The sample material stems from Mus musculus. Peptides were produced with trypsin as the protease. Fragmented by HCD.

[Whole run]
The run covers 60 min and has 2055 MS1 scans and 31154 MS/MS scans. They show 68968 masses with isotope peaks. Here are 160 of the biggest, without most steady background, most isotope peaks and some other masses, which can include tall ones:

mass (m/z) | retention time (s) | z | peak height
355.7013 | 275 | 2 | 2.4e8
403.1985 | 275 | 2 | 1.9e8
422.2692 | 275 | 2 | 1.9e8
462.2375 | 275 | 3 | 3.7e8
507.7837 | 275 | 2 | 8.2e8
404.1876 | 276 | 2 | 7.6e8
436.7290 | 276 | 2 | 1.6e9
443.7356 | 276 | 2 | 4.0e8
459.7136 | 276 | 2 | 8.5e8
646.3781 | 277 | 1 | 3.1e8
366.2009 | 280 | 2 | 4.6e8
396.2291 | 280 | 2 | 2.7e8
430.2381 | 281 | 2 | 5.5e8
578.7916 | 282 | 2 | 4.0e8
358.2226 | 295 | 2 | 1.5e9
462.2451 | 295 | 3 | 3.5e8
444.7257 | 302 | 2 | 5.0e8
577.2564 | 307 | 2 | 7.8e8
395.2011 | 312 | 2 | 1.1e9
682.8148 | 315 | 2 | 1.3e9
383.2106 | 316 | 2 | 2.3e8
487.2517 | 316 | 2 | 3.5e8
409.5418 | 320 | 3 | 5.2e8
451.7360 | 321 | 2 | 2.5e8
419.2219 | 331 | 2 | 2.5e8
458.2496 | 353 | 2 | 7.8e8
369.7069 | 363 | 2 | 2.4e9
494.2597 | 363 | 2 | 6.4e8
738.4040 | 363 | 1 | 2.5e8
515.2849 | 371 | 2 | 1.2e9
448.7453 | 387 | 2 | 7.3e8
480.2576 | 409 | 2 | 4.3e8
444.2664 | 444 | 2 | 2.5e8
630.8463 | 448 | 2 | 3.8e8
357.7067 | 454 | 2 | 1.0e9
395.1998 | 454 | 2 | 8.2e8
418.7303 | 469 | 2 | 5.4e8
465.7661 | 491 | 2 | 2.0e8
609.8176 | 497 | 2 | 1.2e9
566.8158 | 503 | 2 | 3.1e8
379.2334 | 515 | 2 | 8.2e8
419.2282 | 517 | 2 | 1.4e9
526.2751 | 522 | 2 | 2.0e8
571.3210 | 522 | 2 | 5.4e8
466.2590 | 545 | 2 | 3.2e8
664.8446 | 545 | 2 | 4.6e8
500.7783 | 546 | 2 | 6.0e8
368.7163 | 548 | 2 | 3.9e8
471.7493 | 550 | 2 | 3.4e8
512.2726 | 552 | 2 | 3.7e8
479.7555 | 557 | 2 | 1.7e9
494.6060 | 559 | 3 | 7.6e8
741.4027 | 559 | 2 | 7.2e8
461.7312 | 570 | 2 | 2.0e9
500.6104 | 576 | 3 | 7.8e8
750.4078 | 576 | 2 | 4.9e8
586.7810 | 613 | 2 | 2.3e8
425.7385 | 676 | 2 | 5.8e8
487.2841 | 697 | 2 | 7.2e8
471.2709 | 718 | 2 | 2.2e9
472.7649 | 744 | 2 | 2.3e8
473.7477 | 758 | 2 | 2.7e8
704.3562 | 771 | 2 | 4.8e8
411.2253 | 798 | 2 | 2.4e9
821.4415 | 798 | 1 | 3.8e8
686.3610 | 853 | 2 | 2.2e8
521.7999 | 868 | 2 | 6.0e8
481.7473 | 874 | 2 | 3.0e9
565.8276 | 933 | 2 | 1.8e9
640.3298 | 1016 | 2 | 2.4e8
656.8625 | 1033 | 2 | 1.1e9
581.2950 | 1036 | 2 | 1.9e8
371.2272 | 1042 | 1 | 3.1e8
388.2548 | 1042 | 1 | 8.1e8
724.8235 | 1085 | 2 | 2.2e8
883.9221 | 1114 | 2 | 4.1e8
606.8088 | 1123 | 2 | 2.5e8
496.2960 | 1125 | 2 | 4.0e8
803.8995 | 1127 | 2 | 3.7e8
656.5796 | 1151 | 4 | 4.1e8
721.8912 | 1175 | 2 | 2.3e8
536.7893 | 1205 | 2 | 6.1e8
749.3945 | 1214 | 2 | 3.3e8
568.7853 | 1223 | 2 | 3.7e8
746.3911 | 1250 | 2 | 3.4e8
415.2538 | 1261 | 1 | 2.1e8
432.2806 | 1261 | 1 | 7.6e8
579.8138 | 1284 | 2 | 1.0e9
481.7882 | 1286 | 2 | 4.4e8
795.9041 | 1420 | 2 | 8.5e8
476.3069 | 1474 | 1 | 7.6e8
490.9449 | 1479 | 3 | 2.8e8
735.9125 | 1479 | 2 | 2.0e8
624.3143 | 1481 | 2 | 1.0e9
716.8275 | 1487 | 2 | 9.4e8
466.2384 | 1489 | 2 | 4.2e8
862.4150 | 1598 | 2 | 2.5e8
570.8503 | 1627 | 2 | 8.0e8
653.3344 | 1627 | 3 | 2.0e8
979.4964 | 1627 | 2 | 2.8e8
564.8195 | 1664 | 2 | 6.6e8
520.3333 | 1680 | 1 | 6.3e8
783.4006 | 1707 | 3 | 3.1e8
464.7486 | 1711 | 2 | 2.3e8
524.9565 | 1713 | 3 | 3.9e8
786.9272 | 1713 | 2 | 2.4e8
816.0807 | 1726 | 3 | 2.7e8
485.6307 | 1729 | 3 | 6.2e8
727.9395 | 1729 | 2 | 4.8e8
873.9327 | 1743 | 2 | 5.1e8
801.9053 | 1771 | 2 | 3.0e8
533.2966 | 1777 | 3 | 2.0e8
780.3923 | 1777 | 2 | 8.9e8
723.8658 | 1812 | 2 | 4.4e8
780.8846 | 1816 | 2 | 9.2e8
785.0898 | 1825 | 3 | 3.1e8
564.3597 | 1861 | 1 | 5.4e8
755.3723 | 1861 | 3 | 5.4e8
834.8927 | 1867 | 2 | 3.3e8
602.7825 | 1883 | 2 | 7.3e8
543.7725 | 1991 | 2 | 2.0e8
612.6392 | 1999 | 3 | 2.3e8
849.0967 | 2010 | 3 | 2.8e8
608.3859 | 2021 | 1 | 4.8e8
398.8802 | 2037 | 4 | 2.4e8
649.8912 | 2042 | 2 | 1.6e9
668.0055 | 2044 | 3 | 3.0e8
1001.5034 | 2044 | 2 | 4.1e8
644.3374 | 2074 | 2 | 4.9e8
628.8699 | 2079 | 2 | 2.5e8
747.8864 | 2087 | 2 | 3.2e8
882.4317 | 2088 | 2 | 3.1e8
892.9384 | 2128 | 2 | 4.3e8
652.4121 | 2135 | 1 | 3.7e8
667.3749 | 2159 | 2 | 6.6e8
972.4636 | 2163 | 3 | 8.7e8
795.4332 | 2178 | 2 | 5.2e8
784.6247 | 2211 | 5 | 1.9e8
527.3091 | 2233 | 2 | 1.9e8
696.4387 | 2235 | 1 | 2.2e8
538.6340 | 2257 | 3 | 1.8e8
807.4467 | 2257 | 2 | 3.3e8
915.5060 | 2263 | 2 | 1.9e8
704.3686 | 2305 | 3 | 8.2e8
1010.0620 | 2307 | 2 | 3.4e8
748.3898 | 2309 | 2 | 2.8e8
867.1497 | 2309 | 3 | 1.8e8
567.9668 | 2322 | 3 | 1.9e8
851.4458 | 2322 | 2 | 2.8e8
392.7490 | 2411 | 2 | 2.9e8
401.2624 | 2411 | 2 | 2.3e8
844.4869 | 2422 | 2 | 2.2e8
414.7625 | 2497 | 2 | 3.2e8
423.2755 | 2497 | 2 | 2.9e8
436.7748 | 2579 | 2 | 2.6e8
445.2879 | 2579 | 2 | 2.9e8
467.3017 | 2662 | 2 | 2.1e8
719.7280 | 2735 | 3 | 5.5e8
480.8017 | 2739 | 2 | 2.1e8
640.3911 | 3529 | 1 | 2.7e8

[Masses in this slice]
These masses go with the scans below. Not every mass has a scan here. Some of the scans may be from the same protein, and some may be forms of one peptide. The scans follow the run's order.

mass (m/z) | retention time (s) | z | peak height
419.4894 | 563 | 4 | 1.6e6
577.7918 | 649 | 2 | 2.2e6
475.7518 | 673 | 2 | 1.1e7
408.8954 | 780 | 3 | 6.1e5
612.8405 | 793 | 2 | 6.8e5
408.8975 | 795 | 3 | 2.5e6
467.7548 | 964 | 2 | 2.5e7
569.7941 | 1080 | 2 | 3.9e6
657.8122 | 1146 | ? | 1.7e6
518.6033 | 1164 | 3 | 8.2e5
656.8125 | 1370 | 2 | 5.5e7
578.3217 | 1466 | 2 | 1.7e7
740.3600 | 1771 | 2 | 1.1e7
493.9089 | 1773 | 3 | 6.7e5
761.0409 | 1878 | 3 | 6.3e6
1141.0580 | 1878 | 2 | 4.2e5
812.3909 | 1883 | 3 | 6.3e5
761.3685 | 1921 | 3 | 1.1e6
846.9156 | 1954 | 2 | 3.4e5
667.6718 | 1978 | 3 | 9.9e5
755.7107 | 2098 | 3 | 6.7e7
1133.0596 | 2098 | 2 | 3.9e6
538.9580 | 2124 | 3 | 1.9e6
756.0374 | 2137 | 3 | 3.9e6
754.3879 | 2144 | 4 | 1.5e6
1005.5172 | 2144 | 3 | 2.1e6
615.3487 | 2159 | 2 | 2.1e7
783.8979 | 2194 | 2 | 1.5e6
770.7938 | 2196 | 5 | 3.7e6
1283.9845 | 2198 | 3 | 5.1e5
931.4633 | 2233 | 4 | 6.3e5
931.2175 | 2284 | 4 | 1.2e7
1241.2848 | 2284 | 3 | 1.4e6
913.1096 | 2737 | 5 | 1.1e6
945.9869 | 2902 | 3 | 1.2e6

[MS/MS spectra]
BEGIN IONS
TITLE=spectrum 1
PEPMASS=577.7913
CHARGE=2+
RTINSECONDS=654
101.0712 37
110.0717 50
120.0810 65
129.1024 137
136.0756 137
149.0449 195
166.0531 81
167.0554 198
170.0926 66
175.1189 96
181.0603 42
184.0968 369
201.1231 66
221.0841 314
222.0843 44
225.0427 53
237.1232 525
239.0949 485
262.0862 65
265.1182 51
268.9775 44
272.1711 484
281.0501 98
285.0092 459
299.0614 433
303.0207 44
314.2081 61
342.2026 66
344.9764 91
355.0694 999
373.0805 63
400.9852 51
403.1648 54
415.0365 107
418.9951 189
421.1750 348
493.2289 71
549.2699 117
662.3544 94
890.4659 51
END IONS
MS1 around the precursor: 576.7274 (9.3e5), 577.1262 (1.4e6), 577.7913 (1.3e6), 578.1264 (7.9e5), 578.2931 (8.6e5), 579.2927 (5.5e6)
Assignments:
136.0756 → imm. Y
166.0531 → y(1)
237.1232 → a(2)
265.1182 → b(2)
403.1648 → y(4)-H2O
421.1750 → y(4)
493.2289 → b(3)
549.2699 → y(5)
662.3544 → y(6)
890.4659 → y(7)
Matches:
  TYK[+100.0160]LKPGTM[+15.9949], 85%

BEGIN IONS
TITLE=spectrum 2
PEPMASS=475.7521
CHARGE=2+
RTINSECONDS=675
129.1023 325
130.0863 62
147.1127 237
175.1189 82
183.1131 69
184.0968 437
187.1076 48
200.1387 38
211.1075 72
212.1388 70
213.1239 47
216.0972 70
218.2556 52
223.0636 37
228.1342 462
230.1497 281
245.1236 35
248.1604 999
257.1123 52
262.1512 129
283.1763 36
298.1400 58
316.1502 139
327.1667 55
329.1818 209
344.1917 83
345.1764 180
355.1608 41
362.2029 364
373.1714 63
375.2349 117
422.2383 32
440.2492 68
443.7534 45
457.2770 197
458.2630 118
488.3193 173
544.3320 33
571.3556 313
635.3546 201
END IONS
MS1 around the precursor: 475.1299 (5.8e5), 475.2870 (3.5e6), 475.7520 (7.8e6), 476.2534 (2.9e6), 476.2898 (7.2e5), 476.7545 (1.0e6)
Assignments:
175.1189 → y(1)
245.1236 → y(2)-NH3
262.1512 → y(2)
298.1400 → b(2)-H2O
316.1502 → b(2)
345.1764 → b(5)++
375.2349 → y(3)
443.7534 → prec-CH4SO++
488.3193 → y(4)
571.3556 → y(5)-CH4SO
635.3546 → y(5)
Matches:
  SK[+100.0160]M[+15.9949]LLSR, 90%

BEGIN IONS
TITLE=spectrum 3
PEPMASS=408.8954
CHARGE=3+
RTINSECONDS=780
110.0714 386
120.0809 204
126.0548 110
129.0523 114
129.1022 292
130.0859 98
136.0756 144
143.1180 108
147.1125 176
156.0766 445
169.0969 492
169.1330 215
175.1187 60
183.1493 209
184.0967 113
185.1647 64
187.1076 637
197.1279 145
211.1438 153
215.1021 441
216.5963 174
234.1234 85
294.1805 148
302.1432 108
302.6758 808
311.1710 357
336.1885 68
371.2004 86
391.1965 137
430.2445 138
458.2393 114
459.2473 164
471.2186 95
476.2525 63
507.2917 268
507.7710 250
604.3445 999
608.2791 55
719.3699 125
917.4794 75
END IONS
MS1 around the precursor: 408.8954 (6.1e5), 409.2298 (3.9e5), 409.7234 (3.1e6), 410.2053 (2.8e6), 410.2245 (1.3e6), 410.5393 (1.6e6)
Assignments:
110.0714 → imm. H
156.0766 → y(1)
183.1493 → a(2)
211.1438 → b(2)
371.2004 → y(9)+++
459.2473 → y(7)++
471.2186 → y(3)
507.7710 → y(8)++
608.2791 → y(4)
917.4794 → y(7)
Matches:
  IPPPLVHSK[+100.0160]H, 99%

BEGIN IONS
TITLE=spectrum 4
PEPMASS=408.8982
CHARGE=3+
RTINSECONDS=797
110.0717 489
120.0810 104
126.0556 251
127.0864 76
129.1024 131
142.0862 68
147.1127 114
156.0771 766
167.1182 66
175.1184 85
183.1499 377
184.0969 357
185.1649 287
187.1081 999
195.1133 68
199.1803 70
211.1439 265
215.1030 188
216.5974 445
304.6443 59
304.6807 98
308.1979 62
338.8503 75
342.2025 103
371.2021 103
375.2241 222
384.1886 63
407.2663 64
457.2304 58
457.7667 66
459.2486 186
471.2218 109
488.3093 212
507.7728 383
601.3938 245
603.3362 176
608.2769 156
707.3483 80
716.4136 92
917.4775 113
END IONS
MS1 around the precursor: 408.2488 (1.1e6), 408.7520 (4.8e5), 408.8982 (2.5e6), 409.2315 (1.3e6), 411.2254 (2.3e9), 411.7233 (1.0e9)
Same precursor as scan 3 and at about the same time. Recurring here: scan 3's b(2), y(1), y(3), y(4), y(7), y(7)++, y(8)++ and y(9)+++.
Assignments:
110.0717 → imm. H
156.0771 → y(1)
183.1499 → a(2)
211.1439 → b(2)
304.6443 → y(4)++
308.1979 → b(3)
338.8503 → y(8)+++
371.2021 → y(9)+++
384.1886 → y(2)
407.2663 → int(PPLV)
459.2486 → y(7)++
471.2218 → y(3)
507.7728 → y(8)++
608.2769 → y(4)
707.3483 → y(5)
917.4775 → y(7)
Matches:
  IPPPLVHSK[+100.0160]H, 90%

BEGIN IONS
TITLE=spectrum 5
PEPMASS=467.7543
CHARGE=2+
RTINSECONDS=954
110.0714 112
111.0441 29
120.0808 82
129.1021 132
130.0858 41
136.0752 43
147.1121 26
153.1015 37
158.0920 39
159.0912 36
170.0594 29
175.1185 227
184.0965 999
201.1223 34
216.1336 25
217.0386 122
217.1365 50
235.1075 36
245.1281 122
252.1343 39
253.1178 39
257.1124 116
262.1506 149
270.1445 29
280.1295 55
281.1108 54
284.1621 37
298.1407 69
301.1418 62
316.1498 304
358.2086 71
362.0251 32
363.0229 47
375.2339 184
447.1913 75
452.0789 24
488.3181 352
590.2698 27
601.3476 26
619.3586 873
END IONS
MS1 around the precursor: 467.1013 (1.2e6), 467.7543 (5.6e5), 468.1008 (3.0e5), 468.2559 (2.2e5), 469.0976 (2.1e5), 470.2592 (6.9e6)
Relative to scan 2, this peptide measures about 16.00 Da lighter. Recurring here: that scan's b(2), y(1), y(2), y(3) and y(4). Moved by the same mass: that scan's y(5) to 619.3586.
Assignments:
158.0920 → y(1)-NH3
175.1185 → y(1)
201.1223 → int(LS)
262.1506 → y(2)
298.1407 → b(2)-H2O
316.1498 → b(2)
358.2086 → y(3)-NH3
375.2339 → y(3)
447.1913 → b(3)
488.3181 → y(4)
601.3476 → y(5)-H2O
619.3586 → y(5)
Matches:
  SK[+100.0160]MLLSR, 90%

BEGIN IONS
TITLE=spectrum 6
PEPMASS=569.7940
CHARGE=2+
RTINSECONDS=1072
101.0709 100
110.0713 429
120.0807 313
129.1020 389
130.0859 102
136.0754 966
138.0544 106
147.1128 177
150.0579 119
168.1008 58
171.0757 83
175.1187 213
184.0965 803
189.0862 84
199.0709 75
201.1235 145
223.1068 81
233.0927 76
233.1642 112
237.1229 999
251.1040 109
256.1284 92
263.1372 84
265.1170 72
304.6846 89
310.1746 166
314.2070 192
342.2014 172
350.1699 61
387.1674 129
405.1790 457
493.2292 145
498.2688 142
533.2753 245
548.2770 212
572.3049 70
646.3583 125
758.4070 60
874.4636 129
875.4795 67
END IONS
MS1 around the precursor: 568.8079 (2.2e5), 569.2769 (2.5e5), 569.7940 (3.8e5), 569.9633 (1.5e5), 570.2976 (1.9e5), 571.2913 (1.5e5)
Compared with scan 1, the neutral mass is about 15.99 Da lighter. Shared peaks include that scan's b(2) and b(3). Moved by the same mass: scan 1's y(1) to 150.0579, y(4) to 405.1790, y(5) to 533.2753, y(6) to 646.3583, y(7) to 874.4636.
Assignments:
136.0754 → imm. Y
150.0579 → y(1)
233.0927 → y(2)-H2O
237.1229 → a(2)
251.1040 → y(2)
256.1284 → int(PGT)
265.1170 → b(2)
314.2070 → int(K[+100.0160]L-CO)
342.2014 → int(K[+100.0160]L)
387.1674 → y(4)-H2O
405.1790 → y(4)
493.2292 → b(3)
533.2753 → y(5)
646.3583 → y(6)
874.4636 → y(7)
Matches:
  TYK[+100.0160]LKPGTM, 90%

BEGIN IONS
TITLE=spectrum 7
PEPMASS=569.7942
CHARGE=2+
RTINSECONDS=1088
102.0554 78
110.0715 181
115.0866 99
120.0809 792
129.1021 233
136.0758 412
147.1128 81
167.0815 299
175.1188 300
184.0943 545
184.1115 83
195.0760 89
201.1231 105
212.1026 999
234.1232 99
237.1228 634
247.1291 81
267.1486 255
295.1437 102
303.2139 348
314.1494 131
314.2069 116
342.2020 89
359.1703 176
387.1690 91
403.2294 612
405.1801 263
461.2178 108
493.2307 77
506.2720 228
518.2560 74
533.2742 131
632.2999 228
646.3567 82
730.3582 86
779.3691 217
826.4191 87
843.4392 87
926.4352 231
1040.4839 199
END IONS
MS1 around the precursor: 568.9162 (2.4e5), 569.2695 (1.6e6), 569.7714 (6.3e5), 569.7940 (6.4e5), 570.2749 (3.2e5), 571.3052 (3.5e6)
Assignments:
136.0758 → imm. Y
237.1228 → a(2)
295.1437 → b(4)-NH3++
387.1690 → y(4)-H2O
405.1801 → y(4)
493.2307 → b(3)
533.2742 → y(5)
646.3567 → y(6)
Matches:
  TYK[+100.0160]LKPGTM, 40%

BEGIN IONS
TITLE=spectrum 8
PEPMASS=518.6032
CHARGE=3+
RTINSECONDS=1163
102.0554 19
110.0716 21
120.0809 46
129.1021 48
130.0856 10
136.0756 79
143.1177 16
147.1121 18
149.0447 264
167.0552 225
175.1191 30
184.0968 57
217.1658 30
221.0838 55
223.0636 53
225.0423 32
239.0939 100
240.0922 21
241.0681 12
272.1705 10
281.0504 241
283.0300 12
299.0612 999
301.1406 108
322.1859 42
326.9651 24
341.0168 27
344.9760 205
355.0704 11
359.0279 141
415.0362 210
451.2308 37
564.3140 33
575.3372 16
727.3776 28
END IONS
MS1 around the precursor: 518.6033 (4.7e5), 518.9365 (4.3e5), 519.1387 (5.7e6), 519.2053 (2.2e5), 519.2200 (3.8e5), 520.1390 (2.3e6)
Assignments:
102.0554 → imm. E
120.0809 → imm. F
136.0756 → imm. Y
175.1191 → y(1)
322.1859 → y(2)
451.2308 → y(3)
564.3140 → y(4)
727.3776 → y(5)
Matches:
  LKNNK[+100.0160]EYLEFR, 50%
  LK[+100.0160]NNKEYLEFR, 35%
Localization is not certain.

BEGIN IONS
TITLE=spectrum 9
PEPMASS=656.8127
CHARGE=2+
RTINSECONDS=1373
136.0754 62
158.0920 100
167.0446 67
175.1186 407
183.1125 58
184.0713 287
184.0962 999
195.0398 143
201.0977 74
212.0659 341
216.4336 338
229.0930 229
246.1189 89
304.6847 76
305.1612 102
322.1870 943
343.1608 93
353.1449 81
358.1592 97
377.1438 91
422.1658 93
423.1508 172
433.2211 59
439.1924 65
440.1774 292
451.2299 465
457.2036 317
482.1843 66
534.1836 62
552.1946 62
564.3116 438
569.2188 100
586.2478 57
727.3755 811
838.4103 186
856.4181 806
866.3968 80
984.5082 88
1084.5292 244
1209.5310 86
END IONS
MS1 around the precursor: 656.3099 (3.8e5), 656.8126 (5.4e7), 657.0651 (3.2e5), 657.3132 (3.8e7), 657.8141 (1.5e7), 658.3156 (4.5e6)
Assignments:
136.0754 → imm. Y
158.0920 → y(1)-NH3
175.1186 → y(1)
201.0977 → a(2)
212.0659 → b(2)-NH3
229.0930 → b(2)
305.1612 → y(2)-NH3
322.1870 → y(2)
343.1608 → int(NK[+100.0160])
358.1592 → int(K[+100.0160]E)
433.2211 → y(3)-H2O
439.1924 → b(3)-H2O
440.1774 → b(3)-NH3
451.2299 → y(3)
457.2036 → b(3)
564.3116 → y(4)
569.2188 → b(4)-NH3
586.2478 → b(4)
727.3755 → y(5)
838.4103 → y(6)-H2O
856.4181 → y(6)
1084.5292 → y(7)
Matches:
  NNK[+100.0160]EYLEFR, 99%

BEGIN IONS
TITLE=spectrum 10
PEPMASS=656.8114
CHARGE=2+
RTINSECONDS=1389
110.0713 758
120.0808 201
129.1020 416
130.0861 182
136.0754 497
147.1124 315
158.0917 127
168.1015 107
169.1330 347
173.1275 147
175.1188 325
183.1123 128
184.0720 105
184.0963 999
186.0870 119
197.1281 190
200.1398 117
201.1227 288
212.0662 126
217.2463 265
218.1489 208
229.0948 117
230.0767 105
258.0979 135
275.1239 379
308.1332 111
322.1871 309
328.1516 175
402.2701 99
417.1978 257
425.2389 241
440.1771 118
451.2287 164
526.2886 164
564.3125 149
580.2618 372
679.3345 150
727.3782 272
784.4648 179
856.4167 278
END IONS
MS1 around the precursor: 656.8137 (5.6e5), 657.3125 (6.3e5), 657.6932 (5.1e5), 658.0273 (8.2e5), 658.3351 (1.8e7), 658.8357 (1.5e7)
Same precursor as scan 9 and at about the same time. The peaks in common include that scan's b(2), y(1), y(2), y(3), y(4), y(5) and y(6).
Assignments:
120.0808 → imm. F
136.0754 → imm. Y
158.0917 → y(1)-NH3
175.1188 → y(1)
212.0662 → b(2)-NH3
229.0948 → b(2)
322.1871 → y(2)
440.1771 → b(3)-NH3
451.2287 → y(3)
564.3125 → y(4)
727.3782 → y(5)
856.4167 → y(6)
Matches:
  NNK[+100.0160]EYLEFR, 99%

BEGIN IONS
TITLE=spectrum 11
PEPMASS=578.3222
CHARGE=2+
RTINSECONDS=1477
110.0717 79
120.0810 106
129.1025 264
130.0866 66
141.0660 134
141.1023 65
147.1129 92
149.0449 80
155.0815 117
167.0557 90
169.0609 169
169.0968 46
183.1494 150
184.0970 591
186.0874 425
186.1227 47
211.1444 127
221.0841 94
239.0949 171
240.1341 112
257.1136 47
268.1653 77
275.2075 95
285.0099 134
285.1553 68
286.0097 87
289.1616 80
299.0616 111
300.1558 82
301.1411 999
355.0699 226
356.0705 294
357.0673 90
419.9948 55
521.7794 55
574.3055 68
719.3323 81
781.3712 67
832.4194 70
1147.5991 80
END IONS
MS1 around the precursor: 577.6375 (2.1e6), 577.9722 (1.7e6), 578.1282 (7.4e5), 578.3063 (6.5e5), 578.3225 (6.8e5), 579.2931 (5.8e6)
Assignments:
183.1494 → a(2)
211.1444 → b(2)
289.1616 → y(2)
521.7794 → y(8)++
719.3323 → y(5)
832.4194 → y(6)
Matches:
  LPLLSK[+100.0160]DNR, 90%

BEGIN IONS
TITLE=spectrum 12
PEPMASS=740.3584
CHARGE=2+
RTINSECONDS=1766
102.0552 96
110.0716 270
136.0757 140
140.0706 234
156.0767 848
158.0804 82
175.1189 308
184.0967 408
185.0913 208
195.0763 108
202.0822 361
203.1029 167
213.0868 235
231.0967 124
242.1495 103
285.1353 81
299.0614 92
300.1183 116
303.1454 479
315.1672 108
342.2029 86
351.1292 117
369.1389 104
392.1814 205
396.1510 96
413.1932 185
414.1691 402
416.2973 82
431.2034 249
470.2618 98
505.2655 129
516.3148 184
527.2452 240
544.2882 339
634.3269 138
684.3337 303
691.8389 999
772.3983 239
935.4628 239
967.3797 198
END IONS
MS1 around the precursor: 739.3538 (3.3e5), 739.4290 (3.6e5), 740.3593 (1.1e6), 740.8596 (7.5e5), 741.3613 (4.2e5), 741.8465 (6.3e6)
Assignments:
102.0552 → a(1)
110.0716 → imm. H
136.0757 → imm. Y
156.0767 → y(1)
202.0822 → int(SN)
203.1029 → a(2)
213.0868 → b(2)-H2O
231.0967 → b(2)
242.1495 → int(IQ)
285.1353 → y(2)-H2O
300.1183 → b(3)-H2O
303.1454 → y(2)
315.1672 → int(SNL)
342.2029 → int(K[+100.0160]I)
392.1814 → int(YK[+100.0160])
413.1932 → y(3)-H2O
431.2034 → y(3)
470.2618 → int(K[+100.0160]IQ)
505.2655 → int(LYK[+100.0160])
527.2452 → b(5)-H2O
544.2882 → y(4)
772.3983 → y(5)
935.4628 → y(6)
Matches:
  ETSNLYK[+100.0160]IQFH, 90%

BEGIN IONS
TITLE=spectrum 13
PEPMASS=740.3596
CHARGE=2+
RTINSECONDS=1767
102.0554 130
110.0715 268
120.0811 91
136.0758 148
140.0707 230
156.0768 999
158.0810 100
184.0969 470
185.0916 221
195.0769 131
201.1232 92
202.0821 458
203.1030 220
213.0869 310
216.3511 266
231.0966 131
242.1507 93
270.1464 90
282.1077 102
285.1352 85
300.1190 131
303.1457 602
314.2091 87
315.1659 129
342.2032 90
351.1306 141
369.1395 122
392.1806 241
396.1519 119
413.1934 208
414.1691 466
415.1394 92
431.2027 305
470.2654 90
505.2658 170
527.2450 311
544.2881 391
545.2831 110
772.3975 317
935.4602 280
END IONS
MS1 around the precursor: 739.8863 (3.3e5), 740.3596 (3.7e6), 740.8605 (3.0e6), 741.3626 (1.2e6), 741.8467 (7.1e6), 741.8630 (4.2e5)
Same precursor as scan 12 and at about the same time. Recurring here: scan 12's b(2), y(1), y(2), y(3), y(4), y(5) and y(6).
Assignments:
102.0554 → a(1)
110.0715 → imm. H
120.0811 → imm. F
136.0758 → imm. Y
156.0768 → y(1)
202.0821 → int(SN)
203.1030 → a(2)
213.0869 → b(2)-H2O
231.0966 → b(2)
242.1507 → int(IQ)
285.1352 → y(2)-H2O
300.1190 → b(3)-H2O
303.1457 → y(2)
314.2091 → int(K[+100.0160]I-CO)
315.1659 → int(SNL)
342.2032 → int(K[+100.0160]I)
392.1806 → int(YK[+100.0160])
413.1934 → y(3)-H2O
415.1394 → b(4)-NH3
431.2027 → y(3)
505.2658 → int(LYK[+100.0160])
527.2450 → b(5)-H2O
544.2881 → y(4)
772.3975 → y(5)
935.4602 → y(6)
Matches:
  ETSNLYK[+100.0160]IQFH, 90%

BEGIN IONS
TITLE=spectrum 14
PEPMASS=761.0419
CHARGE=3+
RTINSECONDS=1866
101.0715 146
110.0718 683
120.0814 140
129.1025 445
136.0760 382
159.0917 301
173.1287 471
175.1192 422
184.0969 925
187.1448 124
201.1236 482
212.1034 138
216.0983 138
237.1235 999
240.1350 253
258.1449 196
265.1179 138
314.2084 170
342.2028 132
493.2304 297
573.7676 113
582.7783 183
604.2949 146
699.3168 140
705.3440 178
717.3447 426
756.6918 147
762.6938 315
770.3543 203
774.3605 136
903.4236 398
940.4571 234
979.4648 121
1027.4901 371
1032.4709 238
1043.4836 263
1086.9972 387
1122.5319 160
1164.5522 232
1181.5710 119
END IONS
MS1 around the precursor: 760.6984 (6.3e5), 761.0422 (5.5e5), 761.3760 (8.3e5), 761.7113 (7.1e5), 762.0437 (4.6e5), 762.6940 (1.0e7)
Assignments:
136.0760 → imm. Y
159.0917 → imm. W
175.1192 → y(1)
237.1235 → a(2)
265.1179 → b(2)
493.2304 → b(3)
717.3447 → y(6)
774.3605 → y(13)++
903.4236 → y(7)
1032.4709 → y(8)
Matches:
  TYK[+100.0160]LKPGTM[+15.9949]IEWGNNWAR, 85%

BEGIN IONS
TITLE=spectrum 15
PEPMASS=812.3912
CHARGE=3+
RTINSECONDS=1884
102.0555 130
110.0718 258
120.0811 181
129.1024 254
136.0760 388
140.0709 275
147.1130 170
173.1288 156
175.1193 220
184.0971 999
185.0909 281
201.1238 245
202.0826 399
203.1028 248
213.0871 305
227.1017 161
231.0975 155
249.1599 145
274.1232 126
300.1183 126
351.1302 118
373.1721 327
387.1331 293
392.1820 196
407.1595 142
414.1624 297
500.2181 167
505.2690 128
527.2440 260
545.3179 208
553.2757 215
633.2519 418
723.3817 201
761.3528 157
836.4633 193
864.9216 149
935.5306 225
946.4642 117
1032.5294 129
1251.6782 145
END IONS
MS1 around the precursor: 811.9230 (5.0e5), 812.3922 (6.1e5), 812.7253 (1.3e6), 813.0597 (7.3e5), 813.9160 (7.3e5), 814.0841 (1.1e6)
Assignments:
102.0555 → a(1)
110.0718 → imm. H
120.0811 → imm. F
136.0760 → imm. Y
203.1028 → a(2)
213.0871 → b(2)-H2O
231.0975 → b(2)
300.1183 → b(3)-H2O
387.1331 → int(PEC[+57.0215])
407.1595 → y(3)
414.1624 → b(4)-H2O
500.2181 → int(PEC[+57.0215]L)
505.2690 → int(LYK[+100.0160])
527.2440 → b(5)-H2O
633.2519 → y(5)
761.3528 → y(6)
Matches:
  ETSNLYK[+100.0160]IQFHNVKPEC[+57.0215]LD, 25%
  ETSNLYKIQFHNVK[+100.0160]PEC[+57.0215]LD, 15%
Localization is not certain.

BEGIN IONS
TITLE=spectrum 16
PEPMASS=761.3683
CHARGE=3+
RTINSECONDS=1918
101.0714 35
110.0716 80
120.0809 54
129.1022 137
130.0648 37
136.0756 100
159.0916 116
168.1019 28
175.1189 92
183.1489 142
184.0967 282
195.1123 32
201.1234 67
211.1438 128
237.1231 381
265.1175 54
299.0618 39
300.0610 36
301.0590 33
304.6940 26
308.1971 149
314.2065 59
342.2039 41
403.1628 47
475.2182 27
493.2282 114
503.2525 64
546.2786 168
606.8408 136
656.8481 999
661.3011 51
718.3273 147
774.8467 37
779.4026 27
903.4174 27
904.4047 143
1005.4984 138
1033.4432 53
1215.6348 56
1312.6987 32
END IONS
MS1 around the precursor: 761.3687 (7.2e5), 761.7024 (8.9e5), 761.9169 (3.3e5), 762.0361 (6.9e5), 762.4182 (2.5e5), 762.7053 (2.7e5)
Assignments:
136.0756 → imm. Y
159.0916 → imm. W
175.1189 → y(1)
237.1231 → a(2)
265.1175 → b(2)
403.1628 → int(PGTM[+15.9949])
475.2182 → b(3)-H2O
493.2282 → b(3)
546.2786 → y(4)
661.3011 → y(5)
718.3273 → y(6)
774.8467 → y(13)++
904.4047 → y(7)
1033.4432 → y(8)
Matches:
  TYK[+100.0160]LKPGTM[+15.9949]IEWGN[+0.9840]NWAR, 40%

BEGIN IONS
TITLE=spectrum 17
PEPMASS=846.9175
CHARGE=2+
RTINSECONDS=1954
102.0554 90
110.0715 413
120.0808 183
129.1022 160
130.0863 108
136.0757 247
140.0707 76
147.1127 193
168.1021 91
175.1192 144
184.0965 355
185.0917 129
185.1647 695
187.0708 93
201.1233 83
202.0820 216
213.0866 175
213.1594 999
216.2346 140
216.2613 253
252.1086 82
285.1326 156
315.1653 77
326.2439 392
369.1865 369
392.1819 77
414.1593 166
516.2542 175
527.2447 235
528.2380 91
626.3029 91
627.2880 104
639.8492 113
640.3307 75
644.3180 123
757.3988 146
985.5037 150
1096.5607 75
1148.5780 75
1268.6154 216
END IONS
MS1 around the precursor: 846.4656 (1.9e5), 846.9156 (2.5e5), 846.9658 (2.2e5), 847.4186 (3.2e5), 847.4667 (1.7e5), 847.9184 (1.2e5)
Relative to scan 13, the neutral mass is about 213.12 Da heavier. Moved by the same mass: that scan's y(1) to 369.1865 (y(3) here), y(2) to 516.2542 (y(4) here), y(3) to 644.3180 (y(5) here), y(4) to 757.3988 (y(6) here), y(5) to 985.5037 (y(7) here).
Assignments:
102.0554 → a(1)
110.0715 → imm. H
120.0808 → imm. F
136.0757 → imm. Y
213.0866 → b(2)-H2O
315.1653 → int(SNL)
369.1865 → y(3)
414.1593 → b(4)-H2O
516.2542 → y(4)
527.2447 → b(5)-H2O
528.2380 → b(5)-NH3
627.2880 → y(5)-NH3
644.3180 → y(5)
757.3988 → y(6)
985.5037 → y(7)
1148.5780 → y(8)
Matches:
  ETSNLYK[+100.0160]IQFHNV, 90%

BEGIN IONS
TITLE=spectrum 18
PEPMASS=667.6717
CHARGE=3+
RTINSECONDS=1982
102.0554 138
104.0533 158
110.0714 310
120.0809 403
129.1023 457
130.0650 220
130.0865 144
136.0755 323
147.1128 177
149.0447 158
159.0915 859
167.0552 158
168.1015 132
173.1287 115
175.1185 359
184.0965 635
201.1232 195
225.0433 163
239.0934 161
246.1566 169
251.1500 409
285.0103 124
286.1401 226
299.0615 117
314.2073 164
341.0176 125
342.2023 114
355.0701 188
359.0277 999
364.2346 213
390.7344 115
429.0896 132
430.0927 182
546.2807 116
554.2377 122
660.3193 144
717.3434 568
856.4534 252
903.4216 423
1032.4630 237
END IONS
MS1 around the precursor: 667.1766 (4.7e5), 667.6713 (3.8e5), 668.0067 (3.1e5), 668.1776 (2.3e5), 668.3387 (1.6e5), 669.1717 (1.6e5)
Against scan 14, the neutral mass is about 280.11 Da lighter. Shared peaks include scan 14's y(1), y(6), y(7) and y(8).
Assignments:
102.0554 → imm. E
104.0533 → imm. M
159.0915 → imm. W
175.1185 → y(1)
201.1232 → a(1)
246.1566 → y(2)
314.2073 → a(2)
342.2023 → b(2)
546.2807 → y(4)
660.3193 → y(5)
717.3434 → y(6)
856.4534 → b(7)
903.4216 → y(7)
1032.4630 → y(8)
Matches:
  K[+100.0160]LKPGTMIEWGNNWAR, 60%
  KLK[+100.0160]PGTMIEWGNNWAR, 30%
Localization is not certain.

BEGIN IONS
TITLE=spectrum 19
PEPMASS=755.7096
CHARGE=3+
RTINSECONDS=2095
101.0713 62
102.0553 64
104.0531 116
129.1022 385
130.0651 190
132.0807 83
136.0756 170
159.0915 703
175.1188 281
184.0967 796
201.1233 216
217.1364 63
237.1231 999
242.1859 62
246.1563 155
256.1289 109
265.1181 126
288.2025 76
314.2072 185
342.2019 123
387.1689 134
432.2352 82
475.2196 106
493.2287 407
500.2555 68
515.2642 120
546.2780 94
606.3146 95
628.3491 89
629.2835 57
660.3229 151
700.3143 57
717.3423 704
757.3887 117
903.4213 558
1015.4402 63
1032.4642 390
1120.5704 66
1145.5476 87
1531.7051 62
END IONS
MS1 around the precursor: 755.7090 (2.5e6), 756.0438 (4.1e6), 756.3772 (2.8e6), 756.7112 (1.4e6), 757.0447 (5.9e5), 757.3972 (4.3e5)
Relative to scan 14, this peptide measures about 16.00 Da lighter. Recurring here: scan 14's b(2), b(3), y(1), y(6), y(7) and y(8).
Assignments:
102.0553 → imm. E
104.0531 → imm. M
136.0756 → imm. Y
159.0915 → imm. W
175.1188 → y(1)
237.1231 → a(2)
242.1859 → int(LK)
246.1563 → y(2)
256.1289 → int(PGT)
265.1181 → b(2)
314.2072 → int(K[+100.0160]L-CO)
342.2019 → int(K[+100.0160]L)
387.1689 → int(PGTM)
432.2352 → y(3)
475.2196 → b(3)-H2O
493.2287 → b(3)
500.2555 → int(PGTMI)
546.2780 → y(4)
606.3146 → b(4)
660.3229 → y(5)
700.3143 → y(6)-NH3
717.3423 → y(6)
903.4213 → y(7)
1015.4402 → y(8)-NH3
1032.4642 → y(8)
1120.5704 → b(9)
1145.5476 → y(9)
1531.7051 → y(13)
Matches:
  TYK[+100.0160]LKPGTMIEWGNNWAR, 99%

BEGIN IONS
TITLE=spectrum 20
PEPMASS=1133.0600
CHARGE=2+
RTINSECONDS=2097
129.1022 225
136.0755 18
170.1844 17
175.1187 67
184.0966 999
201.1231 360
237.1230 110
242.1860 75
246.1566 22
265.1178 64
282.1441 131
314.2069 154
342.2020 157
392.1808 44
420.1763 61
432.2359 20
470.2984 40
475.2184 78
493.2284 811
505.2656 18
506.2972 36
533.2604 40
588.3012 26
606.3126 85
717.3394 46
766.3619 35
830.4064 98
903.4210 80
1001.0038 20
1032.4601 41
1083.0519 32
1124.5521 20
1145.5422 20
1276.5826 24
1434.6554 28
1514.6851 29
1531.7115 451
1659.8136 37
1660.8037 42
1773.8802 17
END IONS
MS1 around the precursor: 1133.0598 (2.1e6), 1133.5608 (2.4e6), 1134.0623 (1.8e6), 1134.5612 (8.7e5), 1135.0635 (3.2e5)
Same neutral mass as scan 19, in a different charge state and at about the same time. Recurring here: scan 19's y(1), y(2), y(3), y(6), y(7), y(8), y(9) and y(13).
Assignments:
136.0755 → imm. Y
175.1187 → y(1)
237.1230 → a(2)
242.1860 → int(LK)
246.1566 → y(2)
265.1178 → b(2)
314.2069 → int(K[+100.0160]L-CO)
342.2020 → int(K[+100.0160]L)
392.1808 → int(YK[+100.0160])
432.2359 → y(3)
470.2984 → int(K[+100.0160]LK)
475.2184 → b(3)-H2O
493.2284 → b(3)
505.2656 → int(YK[+100.0160]L)
588.3012 → b(4)-H2O
606.3126 → b(4)
717.3394 → y(6)
766.3619 → y(13)++
830.4064 → y(14)++
903.4210 → y(7)
1001.0038 → y(16)++
1032.4601 → y(8)
1124.5521 → prec-NH3++
1145.5422 → y(9)
1276.5826 → y(10)
1434.6554 → y(12)
1514.6851 → y(13)-NH3
1531.7115 → y(13)
1659.8136 → y(14)
1660.8037 → y(14) M+1
Matches:
  TYK[+100.0160]LKPGTMIEWGNNWAR, 99%

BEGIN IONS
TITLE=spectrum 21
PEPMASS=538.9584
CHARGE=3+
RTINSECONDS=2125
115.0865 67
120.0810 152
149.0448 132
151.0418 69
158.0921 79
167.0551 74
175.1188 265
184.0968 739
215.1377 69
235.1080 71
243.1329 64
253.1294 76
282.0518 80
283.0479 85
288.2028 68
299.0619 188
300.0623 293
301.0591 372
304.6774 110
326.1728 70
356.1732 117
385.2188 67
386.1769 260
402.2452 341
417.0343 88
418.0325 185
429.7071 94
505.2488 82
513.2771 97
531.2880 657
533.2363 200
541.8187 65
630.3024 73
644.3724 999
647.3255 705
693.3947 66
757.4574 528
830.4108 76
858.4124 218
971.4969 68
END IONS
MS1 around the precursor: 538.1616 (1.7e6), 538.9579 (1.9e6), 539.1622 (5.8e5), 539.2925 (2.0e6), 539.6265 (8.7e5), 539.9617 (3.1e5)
Assignments:
120.0810 → imm. F
158.0921 → y(1)-NH3
175.1188 → y(1)
215.1377 → int(LE-CO)
243.1329 → int(LE)
288.2028 → y(2)
326.1728 → int(PK[+100.0160])
385.2188 → y(3)-NH3
386.1769 → b(3)
402.2452 → y(3)
429.7071 → b(6)++
505.2488 → a(4)
513.2771 → y(4)-H2O
531.2880 → y(4)
533.2363 → b(4)
541.8187 → y(8)++
630.3024 → b(5)
644.3724 → y(5)
693.3947 → y(10)++
757.4574 → y(6)
830.4108 → a(6)
858.4124 → b(6)
971.4969 → b(7)
Matches:
  DNRFPK[+100.0160]ILENLR, 99%

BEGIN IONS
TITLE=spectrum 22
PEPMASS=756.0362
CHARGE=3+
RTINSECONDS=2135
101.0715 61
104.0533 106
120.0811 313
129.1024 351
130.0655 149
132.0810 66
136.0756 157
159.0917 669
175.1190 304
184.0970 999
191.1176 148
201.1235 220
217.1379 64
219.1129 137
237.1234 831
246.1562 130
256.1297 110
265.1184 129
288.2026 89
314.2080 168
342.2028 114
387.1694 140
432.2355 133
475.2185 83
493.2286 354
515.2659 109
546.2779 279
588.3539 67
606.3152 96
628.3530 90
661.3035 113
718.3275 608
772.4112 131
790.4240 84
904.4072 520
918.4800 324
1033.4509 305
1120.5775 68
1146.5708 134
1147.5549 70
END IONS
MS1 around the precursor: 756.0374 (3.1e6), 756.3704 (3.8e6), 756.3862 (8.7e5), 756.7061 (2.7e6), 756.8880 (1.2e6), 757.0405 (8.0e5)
Assignments:
104.0533 → imm. M
136.0756 → imm. Y
159.0917 → imm. W
175.1190 → y(1)
237.1234 → a(2)
246.1562 → y(2)
256.1297 → int(PGT)
265.1184 → b(2)
314.2080 → int(K[+100.0160]L-CO)
342.2028 → int(K[+100.0160]L)
387.1694 → int(PGTM)
432.2355 → y(3)
475.2185 → b(3)-H2O
493.2286 → b(3)
546.2779 → y(4)
606.3152 → b(4)
661.3035 → y(5)
718.3275 → y(6)
904.4072 → y(7)
1033.4509 → y(8)
1120.5775 → b(9)
Matches:
  TYK[+100.0160]LKPGTMIEWGN[+0.9840]NWAR, 40%

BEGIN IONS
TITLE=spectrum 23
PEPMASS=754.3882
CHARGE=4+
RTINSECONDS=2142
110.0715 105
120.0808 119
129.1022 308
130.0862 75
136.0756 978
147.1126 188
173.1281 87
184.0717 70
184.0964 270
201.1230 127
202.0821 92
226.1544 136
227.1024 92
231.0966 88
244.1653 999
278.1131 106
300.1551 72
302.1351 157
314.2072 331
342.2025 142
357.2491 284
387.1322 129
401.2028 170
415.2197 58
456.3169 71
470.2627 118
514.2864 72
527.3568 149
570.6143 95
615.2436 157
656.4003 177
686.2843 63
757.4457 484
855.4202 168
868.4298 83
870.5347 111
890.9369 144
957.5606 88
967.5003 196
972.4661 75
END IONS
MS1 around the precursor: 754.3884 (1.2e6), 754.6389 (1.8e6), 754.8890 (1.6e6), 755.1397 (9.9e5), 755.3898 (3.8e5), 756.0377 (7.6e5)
Assignments:
110.0715 → imm. H
120.0808 → imm. F
129.1022 → y(1)-H2O
130.0862 → y(1)-NH3
136.0756 → imm. Y
147.1126 → y(1)
184.0717 → int(NS-H2O)
201.1230 → a(1)
202.0821 → int(NS)
226.1544 → y(2)-H2O
227.1024 → int(PE)
231.0966 → int(TE)
244.1653 → y(2)
278.1131 → int(YN)
300.1551 → int(LDA)
302.1351 → int(TEA)
314.2072 → a(2)
342.2025 → b(2)
357.2491 → y(3)
387.1322 → int(PEC[+57.0215])
401.2028 → int(TEAV)
415.2197 → int(LTEA)
456.3169 → y(4)
470.2627 → b(3)
527.3568 → y(5)
570.6143 → b(13)+++
615.2436 → int(PEC[+57.0215]LD)
656.4003 → y(6)
686.2843 → int(PEC[+57.0215]LDA)
757.4457 → y(7)
855.4202 → b(13)++
868.4298 → b(6)
870.5347 → y(8)
890.9369 → b(14)++
957.5606 → y(9)
967.5003 → b(7)
972.4661 → b(15)++
Matches:
  K[+100.0160]IQFHNVKPEC[+57.0215]LDAYNSLTEAVLPK, 90%

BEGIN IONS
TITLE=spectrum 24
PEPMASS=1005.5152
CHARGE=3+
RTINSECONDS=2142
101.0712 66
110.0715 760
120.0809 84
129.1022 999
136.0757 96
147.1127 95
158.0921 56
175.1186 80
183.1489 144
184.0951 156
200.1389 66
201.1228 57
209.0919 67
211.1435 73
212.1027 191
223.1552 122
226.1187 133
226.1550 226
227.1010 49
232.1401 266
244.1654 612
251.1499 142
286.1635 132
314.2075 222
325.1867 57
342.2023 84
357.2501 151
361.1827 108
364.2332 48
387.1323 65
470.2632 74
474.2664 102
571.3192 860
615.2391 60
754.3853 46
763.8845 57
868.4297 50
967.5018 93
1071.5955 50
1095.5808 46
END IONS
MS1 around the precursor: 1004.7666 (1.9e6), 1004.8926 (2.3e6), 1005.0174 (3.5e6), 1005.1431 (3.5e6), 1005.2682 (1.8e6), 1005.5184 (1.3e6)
Assignments:
101.0712 → imm. Q
110.0715 → imm. H
120.0809 → imm. F
129.1022 → y(1)-H2O
136.0757 → imm. Y
147.1127 → y(1)
201.1228 → a(1)
226.1550 → y(2)-H2O
244.1654 → y(2)
314.2075 → a(2)
342.2023 → b(2)
357.2501 → y(3)
387.1323 → int(PEC[+57.0215])
470.2632 → b(3)
754.3853 → b(5)
868.4297 → b(6)
967.5018 → b(7)
1071.5955 → y(10)
1095.5808 → b(8)
Matches:
  K[+100.0160]IQFHNVKPEC[+57.0215]LDAYNSLTEAVLPK, 40%

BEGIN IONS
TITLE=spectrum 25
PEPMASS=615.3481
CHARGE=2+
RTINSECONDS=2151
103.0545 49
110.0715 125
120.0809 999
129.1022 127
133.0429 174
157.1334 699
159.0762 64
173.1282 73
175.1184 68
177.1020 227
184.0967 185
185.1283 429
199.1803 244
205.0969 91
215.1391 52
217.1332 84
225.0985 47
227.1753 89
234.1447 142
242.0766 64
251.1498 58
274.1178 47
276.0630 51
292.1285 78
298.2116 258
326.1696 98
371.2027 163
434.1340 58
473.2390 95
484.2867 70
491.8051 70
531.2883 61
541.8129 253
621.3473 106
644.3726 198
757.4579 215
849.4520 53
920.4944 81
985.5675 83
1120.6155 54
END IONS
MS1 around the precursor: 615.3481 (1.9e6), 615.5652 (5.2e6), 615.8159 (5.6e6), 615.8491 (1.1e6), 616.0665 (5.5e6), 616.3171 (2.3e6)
Compared with scan 21, the neutral mass is about 385.17 Da lighter. Recurring here: scan 21's y(1), y(4), y(5), y(6) and y(8)++. Shifted by that mass: scan 21's b(6) to 473.2390 (b(3) here).
Assignments:
120.0809 → imm. F
175.1184 → y(1)
217.1332 → a(2)
473.2390 → b(3)
484.2867 → y(7)-H2O++
531.2883 → y(4)
541.8129 → y(8)++
644.3726 → y(5)
757.4579 → y(6)
985.5675 → y(7)
Matches:
  FPK[+100.0160]ILENLR, 99%

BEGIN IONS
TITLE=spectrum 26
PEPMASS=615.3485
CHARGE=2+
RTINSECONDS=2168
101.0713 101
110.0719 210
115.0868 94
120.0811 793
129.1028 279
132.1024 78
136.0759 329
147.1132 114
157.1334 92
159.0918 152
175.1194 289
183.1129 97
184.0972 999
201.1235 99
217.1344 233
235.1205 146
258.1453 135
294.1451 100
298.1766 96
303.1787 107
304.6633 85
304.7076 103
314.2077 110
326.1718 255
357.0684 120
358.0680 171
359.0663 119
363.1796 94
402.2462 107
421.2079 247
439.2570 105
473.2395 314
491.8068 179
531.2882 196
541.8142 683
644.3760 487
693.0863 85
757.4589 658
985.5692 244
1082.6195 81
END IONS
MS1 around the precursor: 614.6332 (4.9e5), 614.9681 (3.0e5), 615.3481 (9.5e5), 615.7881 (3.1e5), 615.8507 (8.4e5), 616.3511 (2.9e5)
Same precursor as scan 25 and at about the same time. Shared peaks include that scan's b(3), y(1), y(4), y(5), y(6), y(7) and y(8)++.
Assignments:
120.0811 → imm. F
175.1194 → y(1)
217.1344 → a(2)
298.1766 → int(PK[+100.0160]-CO)
326.1718 → int(PK[+100.0160])
402.2462 → y(3)
439.2570 → int(PK[+100.0160]I)
473.2395 → b(3)
531.2882 → y(4)
541.8142 → y(8)++
644.3760 → y(5)
757.4589 → y(6)
985.5692 → y(7)
1082.6195 → y(8)
Matches:
  FPK[+100.0160]ILENLR, 99%

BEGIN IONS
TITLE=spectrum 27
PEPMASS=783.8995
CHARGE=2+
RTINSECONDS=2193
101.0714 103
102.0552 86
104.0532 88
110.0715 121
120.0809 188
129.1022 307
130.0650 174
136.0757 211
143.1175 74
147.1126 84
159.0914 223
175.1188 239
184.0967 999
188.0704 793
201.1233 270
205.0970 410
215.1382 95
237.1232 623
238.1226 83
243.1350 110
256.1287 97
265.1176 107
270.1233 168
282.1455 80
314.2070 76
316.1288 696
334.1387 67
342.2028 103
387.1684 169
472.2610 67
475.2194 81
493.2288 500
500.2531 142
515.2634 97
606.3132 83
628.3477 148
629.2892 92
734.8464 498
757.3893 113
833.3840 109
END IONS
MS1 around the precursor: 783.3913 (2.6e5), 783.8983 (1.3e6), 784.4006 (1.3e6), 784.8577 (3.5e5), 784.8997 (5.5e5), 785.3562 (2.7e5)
Compared with scan 6, the neutral mass is about 428.21 Da heavier. Recurring here: that scan's b(2) and b(3). Moved by the same mass: that scan's y(4) to 833.3840 (y(7) here).
Assignments:
102.0552 → imm. E
104.0532 → imm. M
136.0757 → imm. Y
159.0914 → imm. W
205.0970 → y(1)
237.1232 → a(2)
256.1287 → int(PGT)
265.1176 → b(2)
316.1288 → y(2)-H2O
334.1387 → y(2)
387.1684 → int(PGTM)
475.2194 → b(3)-H2O
493.2288 → b(3)
500.2531 → int(PGTMI)
606.3132 → b(4)
833.3840 → y(7)
Matches:
  TYK[+100.0160]LKPGTMIEW, 90%

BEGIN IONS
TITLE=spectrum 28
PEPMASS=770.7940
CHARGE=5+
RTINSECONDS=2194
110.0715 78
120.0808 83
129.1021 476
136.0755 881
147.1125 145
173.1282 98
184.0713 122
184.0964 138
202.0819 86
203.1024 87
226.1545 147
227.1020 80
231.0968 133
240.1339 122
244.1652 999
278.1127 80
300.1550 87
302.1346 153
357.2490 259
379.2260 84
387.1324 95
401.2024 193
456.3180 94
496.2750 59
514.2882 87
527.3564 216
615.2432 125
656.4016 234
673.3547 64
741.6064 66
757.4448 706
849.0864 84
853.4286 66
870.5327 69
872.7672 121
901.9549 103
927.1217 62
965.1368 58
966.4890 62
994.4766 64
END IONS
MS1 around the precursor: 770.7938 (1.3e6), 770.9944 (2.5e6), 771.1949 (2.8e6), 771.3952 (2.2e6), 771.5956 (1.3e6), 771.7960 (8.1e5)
Compared with scan 23, the neutral mass is about 835.41 Da heavier. Shared peaks include scan 23's y(1), y(2), y(3), y(4), y(5), y(6), y(7) and y(8). Shifted by that mass, divided by the ion's charge: scan 23's b(13)+++ to 849.0864 (b(20)+++ here).
Assignments:
110.0715 → imm. H
120.0808 → imm. F
129.1021 → y(1)-H2O
136.0755 → imm. Y
147.1125 → y(1)
184.0713 → int(SN-H2O)
202.0819 → int(SN)
203.1024 → int(ET-CO)
226.1545 → y(2)-H2O
227.1020 → int(PE)
231.0968 → int(ET)
240.1339 → b(2)-H2O
244.1652 → y(2)
278.1127 → int(YN)
300.1550 → int(LDA)
302.1346 → int(TEA)
357.2490 → y(3)
379.2260 → y(7)++
387.1324 → int(PEC[+57.0215])
401.2024 → int(TEAV)
456.3180 → y(4)
527.3564 → y(5)
615.2432 → int(PEC[+57.0215]LD)
656.4016 → y(6)
673.3547 → b(6)
757.4448 → y(7)
849.0864 → b(20)+++
870.5327 → y(8)
872.7672 → b(21)+++
901.9549 → b(14)++
927.1217 → b(22)+++
965.1368 → b(23)+++
Matches:
  KETSNLYK[+100.0160]IQFHNVKPEC[+57.0215]LDAYNSLTEAVLPK, 65%
  KETSNLYKIQFHNVK[+100.0160]PEC[+57.0215]LDAYNSLTEAVLPK, 15%
Localization is not certain.

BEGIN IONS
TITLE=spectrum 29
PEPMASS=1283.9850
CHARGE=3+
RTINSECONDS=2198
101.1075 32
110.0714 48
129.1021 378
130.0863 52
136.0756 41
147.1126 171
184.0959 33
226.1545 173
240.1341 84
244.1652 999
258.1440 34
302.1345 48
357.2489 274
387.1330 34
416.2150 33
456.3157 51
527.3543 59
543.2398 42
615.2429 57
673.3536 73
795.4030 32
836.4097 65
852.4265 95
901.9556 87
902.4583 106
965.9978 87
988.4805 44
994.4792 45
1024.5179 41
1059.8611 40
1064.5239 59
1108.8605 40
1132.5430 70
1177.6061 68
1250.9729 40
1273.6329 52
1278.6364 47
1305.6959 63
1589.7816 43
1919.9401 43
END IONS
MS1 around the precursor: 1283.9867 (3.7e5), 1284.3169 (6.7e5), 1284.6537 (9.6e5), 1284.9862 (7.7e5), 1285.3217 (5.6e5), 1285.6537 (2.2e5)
Relative to scan 23, this peptide measures about 835.41 Da heavier. The peaks in common include that scan's y(1), y(2), y(3), y(4) and y(5). Moved by the same mass: that scan's b(2) to 1177.6061 (b(9) here).
Assignments:
101.1075 → a(1)
110.0714 → imm. H
129.1021 → y(1)-H2O
130.0863 → y(1)-NH3
136.0756 → imm. Y
147.1126 → y(1)
226.1545 → y(2)-H2O
240.1341 → b(2)-H2O
244.1652 → y(2)
258.1440 → b(2)
302.1345 → int(TEA)
357.2489 → y(3)
387.1330 → int(PEC[+57.0215])
416.2150 → int(TSNL)
456.3157 → y(4)
527.3543 → y(5)
543.2398 → b(5)-NH3
615.2429 → int(PEC[+57.0215]LD)
673.3536 → b(6)
795.4030 → b(12)++
836.4097 → b(7)
852.4265 → b(13)++
901.9556 → b(14)++
902.4583 → b(14)++ M+1
965.9978 → b(15)++
1024.5179 → y(18)++
1064.5239 → b(8)
1177.6061 → b(9)
1305.6959 → y(12)
1589.7816 → b(12)
1919.9401 → y(17)
Matches:
  KETSNLYK[+100.0160]IQFHNVKPEC[+57.0215]LDAYNSLTEAVLPK, 90%

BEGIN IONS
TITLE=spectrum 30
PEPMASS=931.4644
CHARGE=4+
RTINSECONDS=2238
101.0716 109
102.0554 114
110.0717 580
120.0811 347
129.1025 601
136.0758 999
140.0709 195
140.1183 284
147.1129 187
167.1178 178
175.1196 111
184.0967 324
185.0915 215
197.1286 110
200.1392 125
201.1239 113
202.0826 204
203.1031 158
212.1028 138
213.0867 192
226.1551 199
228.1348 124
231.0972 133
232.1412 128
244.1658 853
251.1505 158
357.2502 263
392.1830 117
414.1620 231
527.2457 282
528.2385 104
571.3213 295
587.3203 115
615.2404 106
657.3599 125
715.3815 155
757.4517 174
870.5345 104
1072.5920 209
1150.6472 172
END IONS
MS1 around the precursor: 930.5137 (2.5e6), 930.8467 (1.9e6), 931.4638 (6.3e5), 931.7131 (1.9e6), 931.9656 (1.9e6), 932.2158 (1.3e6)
Assignments:
101.0716 → imm. Q
102.0554 → a(1)
110.0717 → imm. H
120.0811 → imm. F
129.1025 → y(1)-H2O
136.0758 → imm. Y
147.1129 → y(1)
200.1392 → int(NL-CO)
201.1239 → int(SL)
202.0826 → int(SN)
203.1031 → a(2)
213.0867 → b(2)-H2O
226.1551 → y(2)-H2O
228.1348 → int(NL)
231.0972 → b(2)
244.1658 → y(2)
357.2502 → y(3)
392.1830 → int(YK[+100.0160])
414.1620 → b(4)-H2O
527.2457 → b(5)-H2O
757.4517 → y(7)
870.5345 → y(8)
1072.5920 → y(10)
Matches:
  ETSNLYK[+100.0160]IQFHNVKPEC[+57.0215]LDAYN[+0.9840]SLTEAVLPK, 30%
  ETSNLYK[+100.0160]IQFHNVKPEC[+57.0215]LDAYNSLTEAVLPK picked at isotope +1, 5%
The extra dalton could be deamidation or an isotope peak.

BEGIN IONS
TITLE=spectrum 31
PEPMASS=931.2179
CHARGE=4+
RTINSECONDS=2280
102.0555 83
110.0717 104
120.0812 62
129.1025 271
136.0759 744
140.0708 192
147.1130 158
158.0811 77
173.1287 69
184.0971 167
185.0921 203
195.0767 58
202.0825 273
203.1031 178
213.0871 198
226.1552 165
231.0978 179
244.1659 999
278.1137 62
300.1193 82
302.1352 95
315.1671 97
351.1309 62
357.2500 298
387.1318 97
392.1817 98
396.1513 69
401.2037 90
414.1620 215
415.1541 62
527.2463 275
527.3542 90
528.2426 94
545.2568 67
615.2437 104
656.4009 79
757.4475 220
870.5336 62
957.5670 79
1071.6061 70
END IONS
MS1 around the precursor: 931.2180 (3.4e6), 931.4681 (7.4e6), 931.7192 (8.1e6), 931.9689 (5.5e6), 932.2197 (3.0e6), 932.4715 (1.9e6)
Relative to scan 29, this peptide measures about 128.09 Da lighter. Recurring here: scan 29's y(1), y(2), y(3) and y(5). Moved by the same mass: that scan's b(6) to 545.2568 (b(5) here).
Assignments:
102.0555 → a(1)
110.0717 → imm. H
120.0812 → imm. F
129.1025 → y(1)-H2O
136.0759 → imm. Y
147.1130 → y(1)
202.0825 → int(SN)
203.1031 → a(2)
213.0871 → b(2)-H2O
226.1552 → y(2)-H2O
231.0978 → b(2)
244.1659 → y(2)
278.1137 → int(YN)
300.1193 → b(3)-H2O
302.1352 → int(TEA)
315.1671 → int(SNL)
357.2500 → y(3)
387.1318 → int(PEC[+57.0215])
392.1817 → int(YK[+100.0160])
401.2037 → int(TEAV)
414.1620 → b(4)-H2O
527.2463 → b(5)-H2O
527.3542 → y(5)
545.2568 → b(5)
615.2437 → int(PEC[+57.0215]LD)
656.4009 → y(6)
757.4475 → y(7)
870.5336 → y(8)
957.5670 → y(9)
1071.6061 → y(10)
Matches:
  ETSNLYK[+100.0160]IQFHNVKPEC[+57.0215]LDAYNSLTEAVLPK, 60%
  ETSNLYKIQFHNVK[+100.0160]PEC[+57.0215]LDAYNSLTEAVLPK, 30%
Localization is not certain.

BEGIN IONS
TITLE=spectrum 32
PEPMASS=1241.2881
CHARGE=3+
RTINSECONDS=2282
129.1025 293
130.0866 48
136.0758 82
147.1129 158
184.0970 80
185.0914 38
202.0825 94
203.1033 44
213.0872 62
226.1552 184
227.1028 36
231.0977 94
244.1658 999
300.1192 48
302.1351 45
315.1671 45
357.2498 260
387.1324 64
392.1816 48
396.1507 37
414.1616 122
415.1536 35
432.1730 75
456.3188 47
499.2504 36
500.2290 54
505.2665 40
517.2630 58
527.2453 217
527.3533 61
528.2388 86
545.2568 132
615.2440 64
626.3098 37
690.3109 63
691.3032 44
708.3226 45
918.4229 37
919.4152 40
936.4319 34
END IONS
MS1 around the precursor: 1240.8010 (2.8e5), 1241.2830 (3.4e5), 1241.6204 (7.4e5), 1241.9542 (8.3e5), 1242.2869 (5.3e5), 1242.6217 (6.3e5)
Relative to scan 29, the neutral mass is about 128.09 Da lighter. The peaks in common include that scan's y(1), y(2), y(3), y(4) and y(5). Shifted by that mass: that scan's b(6) to 545.2568 (b(5) here), b(7) to 708.3226 (b(6) here), b(8) to 936.4319 (b(7) here).
Assignments:
129.1025 → y(1)-H2O
130.0866 → y(1)-NH3
136.0758 → imm. Y
147.1129 → y(1)
202.0825 → int(SN)
203.1033 → a(2)
213.0872 → b(2)-H2O
226.1552 → y(2)-H2O
227.1028 → int(PE)
231.0977 → b(2)
244.1658 → y(2)
300.1192 → b(3)-H2O
302.1351 → int(TEA)
315.1671 → int(SNL)
357.2498 → y(3)
387.1324 → int(PEC[+57.0215])
392.1816 → int(YK[+100.0160])
414.1616 → b(4)-H2O
432.1730 → b(4)
456.3188 → y(4)
505.2665 → int(LYK[+100.0160])
517.2630 → a(5)
527.2453 → b(5)-H2O
527.3533 → y(5)
545.2568 → b(5)
615.2440 → int(PEC[+57.0215]LD)
690.3109 → b(6)-H2O
708.3226 → b(6)
918.4229 → b(7)-H2O
936.4319 → b(7)
Matches:
  ETSNLYK[+100.0160]IQFHNVKPEC[+57.0215]LDAYNSLTEAVLPK, 90%

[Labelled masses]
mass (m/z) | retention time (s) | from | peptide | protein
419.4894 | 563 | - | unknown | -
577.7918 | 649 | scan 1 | TYK[+100.0160]LKPGTM[+15.9949] | Nipsnap1
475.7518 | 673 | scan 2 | SK[+100.0160]M[+15.9949]LLSR | Nipsnap1
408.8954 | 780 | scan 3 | IPPPLVHSK[+100.0160]H | Ckmt1
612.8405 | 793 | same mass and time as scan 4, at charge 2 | IPPPLVHSK[+100.0160]H | Ckmt1
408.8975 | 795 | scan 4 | IPPPLVHSK[+100.0160]H | Ckmt1
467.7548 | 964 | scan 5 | SK[+100.0160]MLLSR | Nipsnap1
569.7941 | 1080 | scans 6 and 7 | TYK[+100.0160]LKPGTM | Nipsnap1
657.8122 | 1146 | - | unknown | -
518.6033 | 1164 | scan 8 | LKNNK[+100.0160]EYLEFR (site uncertain) | Nipsnap1
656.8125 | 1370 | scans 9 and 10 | NNK[+100.0160]EYLEFR | Nipsnap1
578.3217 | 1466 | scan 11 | LPLLSK[+100.0160]DNR | Ckmt1
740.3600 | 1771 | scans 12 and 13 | ETSNLYK[+100.0160]IQFH | Nipsnap1
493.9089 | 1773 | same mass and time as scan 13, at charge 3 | ETSNLYK[+100.0160]IQFH | Nipsnap1
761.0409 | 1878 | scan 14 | TYK[+100.0160]LKPGTM[+15.9949]IEWGNNWAR | Nipsnap1
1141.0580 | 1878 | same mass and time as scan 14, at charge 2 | TYK[+100.0160]LKPGTM[+15.9949]IEWGNNWAR | Nipsnap1
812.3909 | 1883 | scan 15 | ETSNLYK[+100.0160]IQFHNVKPEC[+57.0215]LD (only a guess) | Nipsnap1, if the peptide is right
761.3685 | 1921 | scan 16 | TYK[+100.0160]LKPGTM[+15.9949]IEWGN[+0.9840]NWAR (only a guess) | Nipsnap1, if the peptide is right
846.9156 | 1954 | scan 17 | ETSNLYK[+100.0160]IQFHNV | Nipsnap1
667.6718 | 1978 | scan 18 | K[+100.0160]LKPGTMIEWGNNWAR (site uncertain) | Nipsnap1
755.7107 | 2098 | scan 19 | TYK[+100.0160]LKPGTMIEWGNNWAR | Nipsnap1
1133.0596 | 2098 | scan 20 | TYK[+100.0160]LKPGTMIEWGNNWAR | Nipsnap1
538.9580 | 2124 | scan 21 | DNRFPK[+100.0160]ILENLR | Ckmt1
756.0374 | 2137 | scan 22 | TYK[+100.0160]LKPGTMIEWGN[+0.9840]NWAR (only a guess) | Nipsnap1, if the peptide is right
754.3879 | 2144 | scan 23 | K[+100.0160]IQFHNVKPEC[+57.0215]LDAYNSLTEAVLPK | Nipsnap1
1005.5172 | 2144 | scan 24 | K[+100.0160]IQFHNVKPEC[+57.0215]LDAYNSLTEAVLPK (only a guess) | Nipsnap1, if the peptide is right
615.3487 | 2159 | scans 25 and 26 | FPK[+100.0160]ILENLR | Ckmt1
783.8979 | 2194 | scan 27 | TYK[+100.0160]LKPGTMIEW | Nipsnap1
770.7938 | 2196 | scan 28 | KETSNLYK[+100.0160]IQFHNVKPEC[+57.0215]LDAYNSLTEAVLPK (site uncertain) | Nipsnap1
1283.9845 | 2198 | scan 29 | KETSNLYK[+100.0160]IQFHNVKPEC[+57.0215]LDAYNSLTEAVLPK | Nipsnap1
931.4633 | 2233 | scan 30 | ETSNLYK[+100.0160]IQFHNVKPEC[+57.0215]LDAYN[+0.9840]SLTEAVLPK (only a guess) | Nipsnap1, if the peptide is right
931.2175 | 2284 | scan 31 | ETSNLYK[+100.0160]IQFHNVKPEC[+57.0215]LDAYNSLTEAVLPK (site uncertain) | Nipsnap1
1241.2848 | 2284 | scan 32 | ETSNLYK[+100.0160]IQFHNVKPEC[+57.0215]LDAYNSLTEAVLPK | Nipsnap1
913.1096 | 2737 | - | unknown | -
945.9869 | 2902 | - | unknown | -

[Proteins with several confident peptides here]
- Scans 1, 2, 5, 6, 8, 9, 10, 12, 13, 14, 17, 18, 19, 20, 23, 27, 28, 29, 31 and 32: 12 peptides of Protein NipSnap homolog 1 (Nipsnap1, O55125). These scans cover residues 66-97, 142-152, 156-162 and 189-206 of its 284 residues. Scans 7, 15, 16, 22, 24 and 30 may belong here too.
- Scans 3, 4, 11, 21, 25 and 26: 4 peptides of Creatine kinase U-type, mitochondrial (Ckmt1, P30275). These scans cover residues 333-350 and 409-418 of its 418 residues.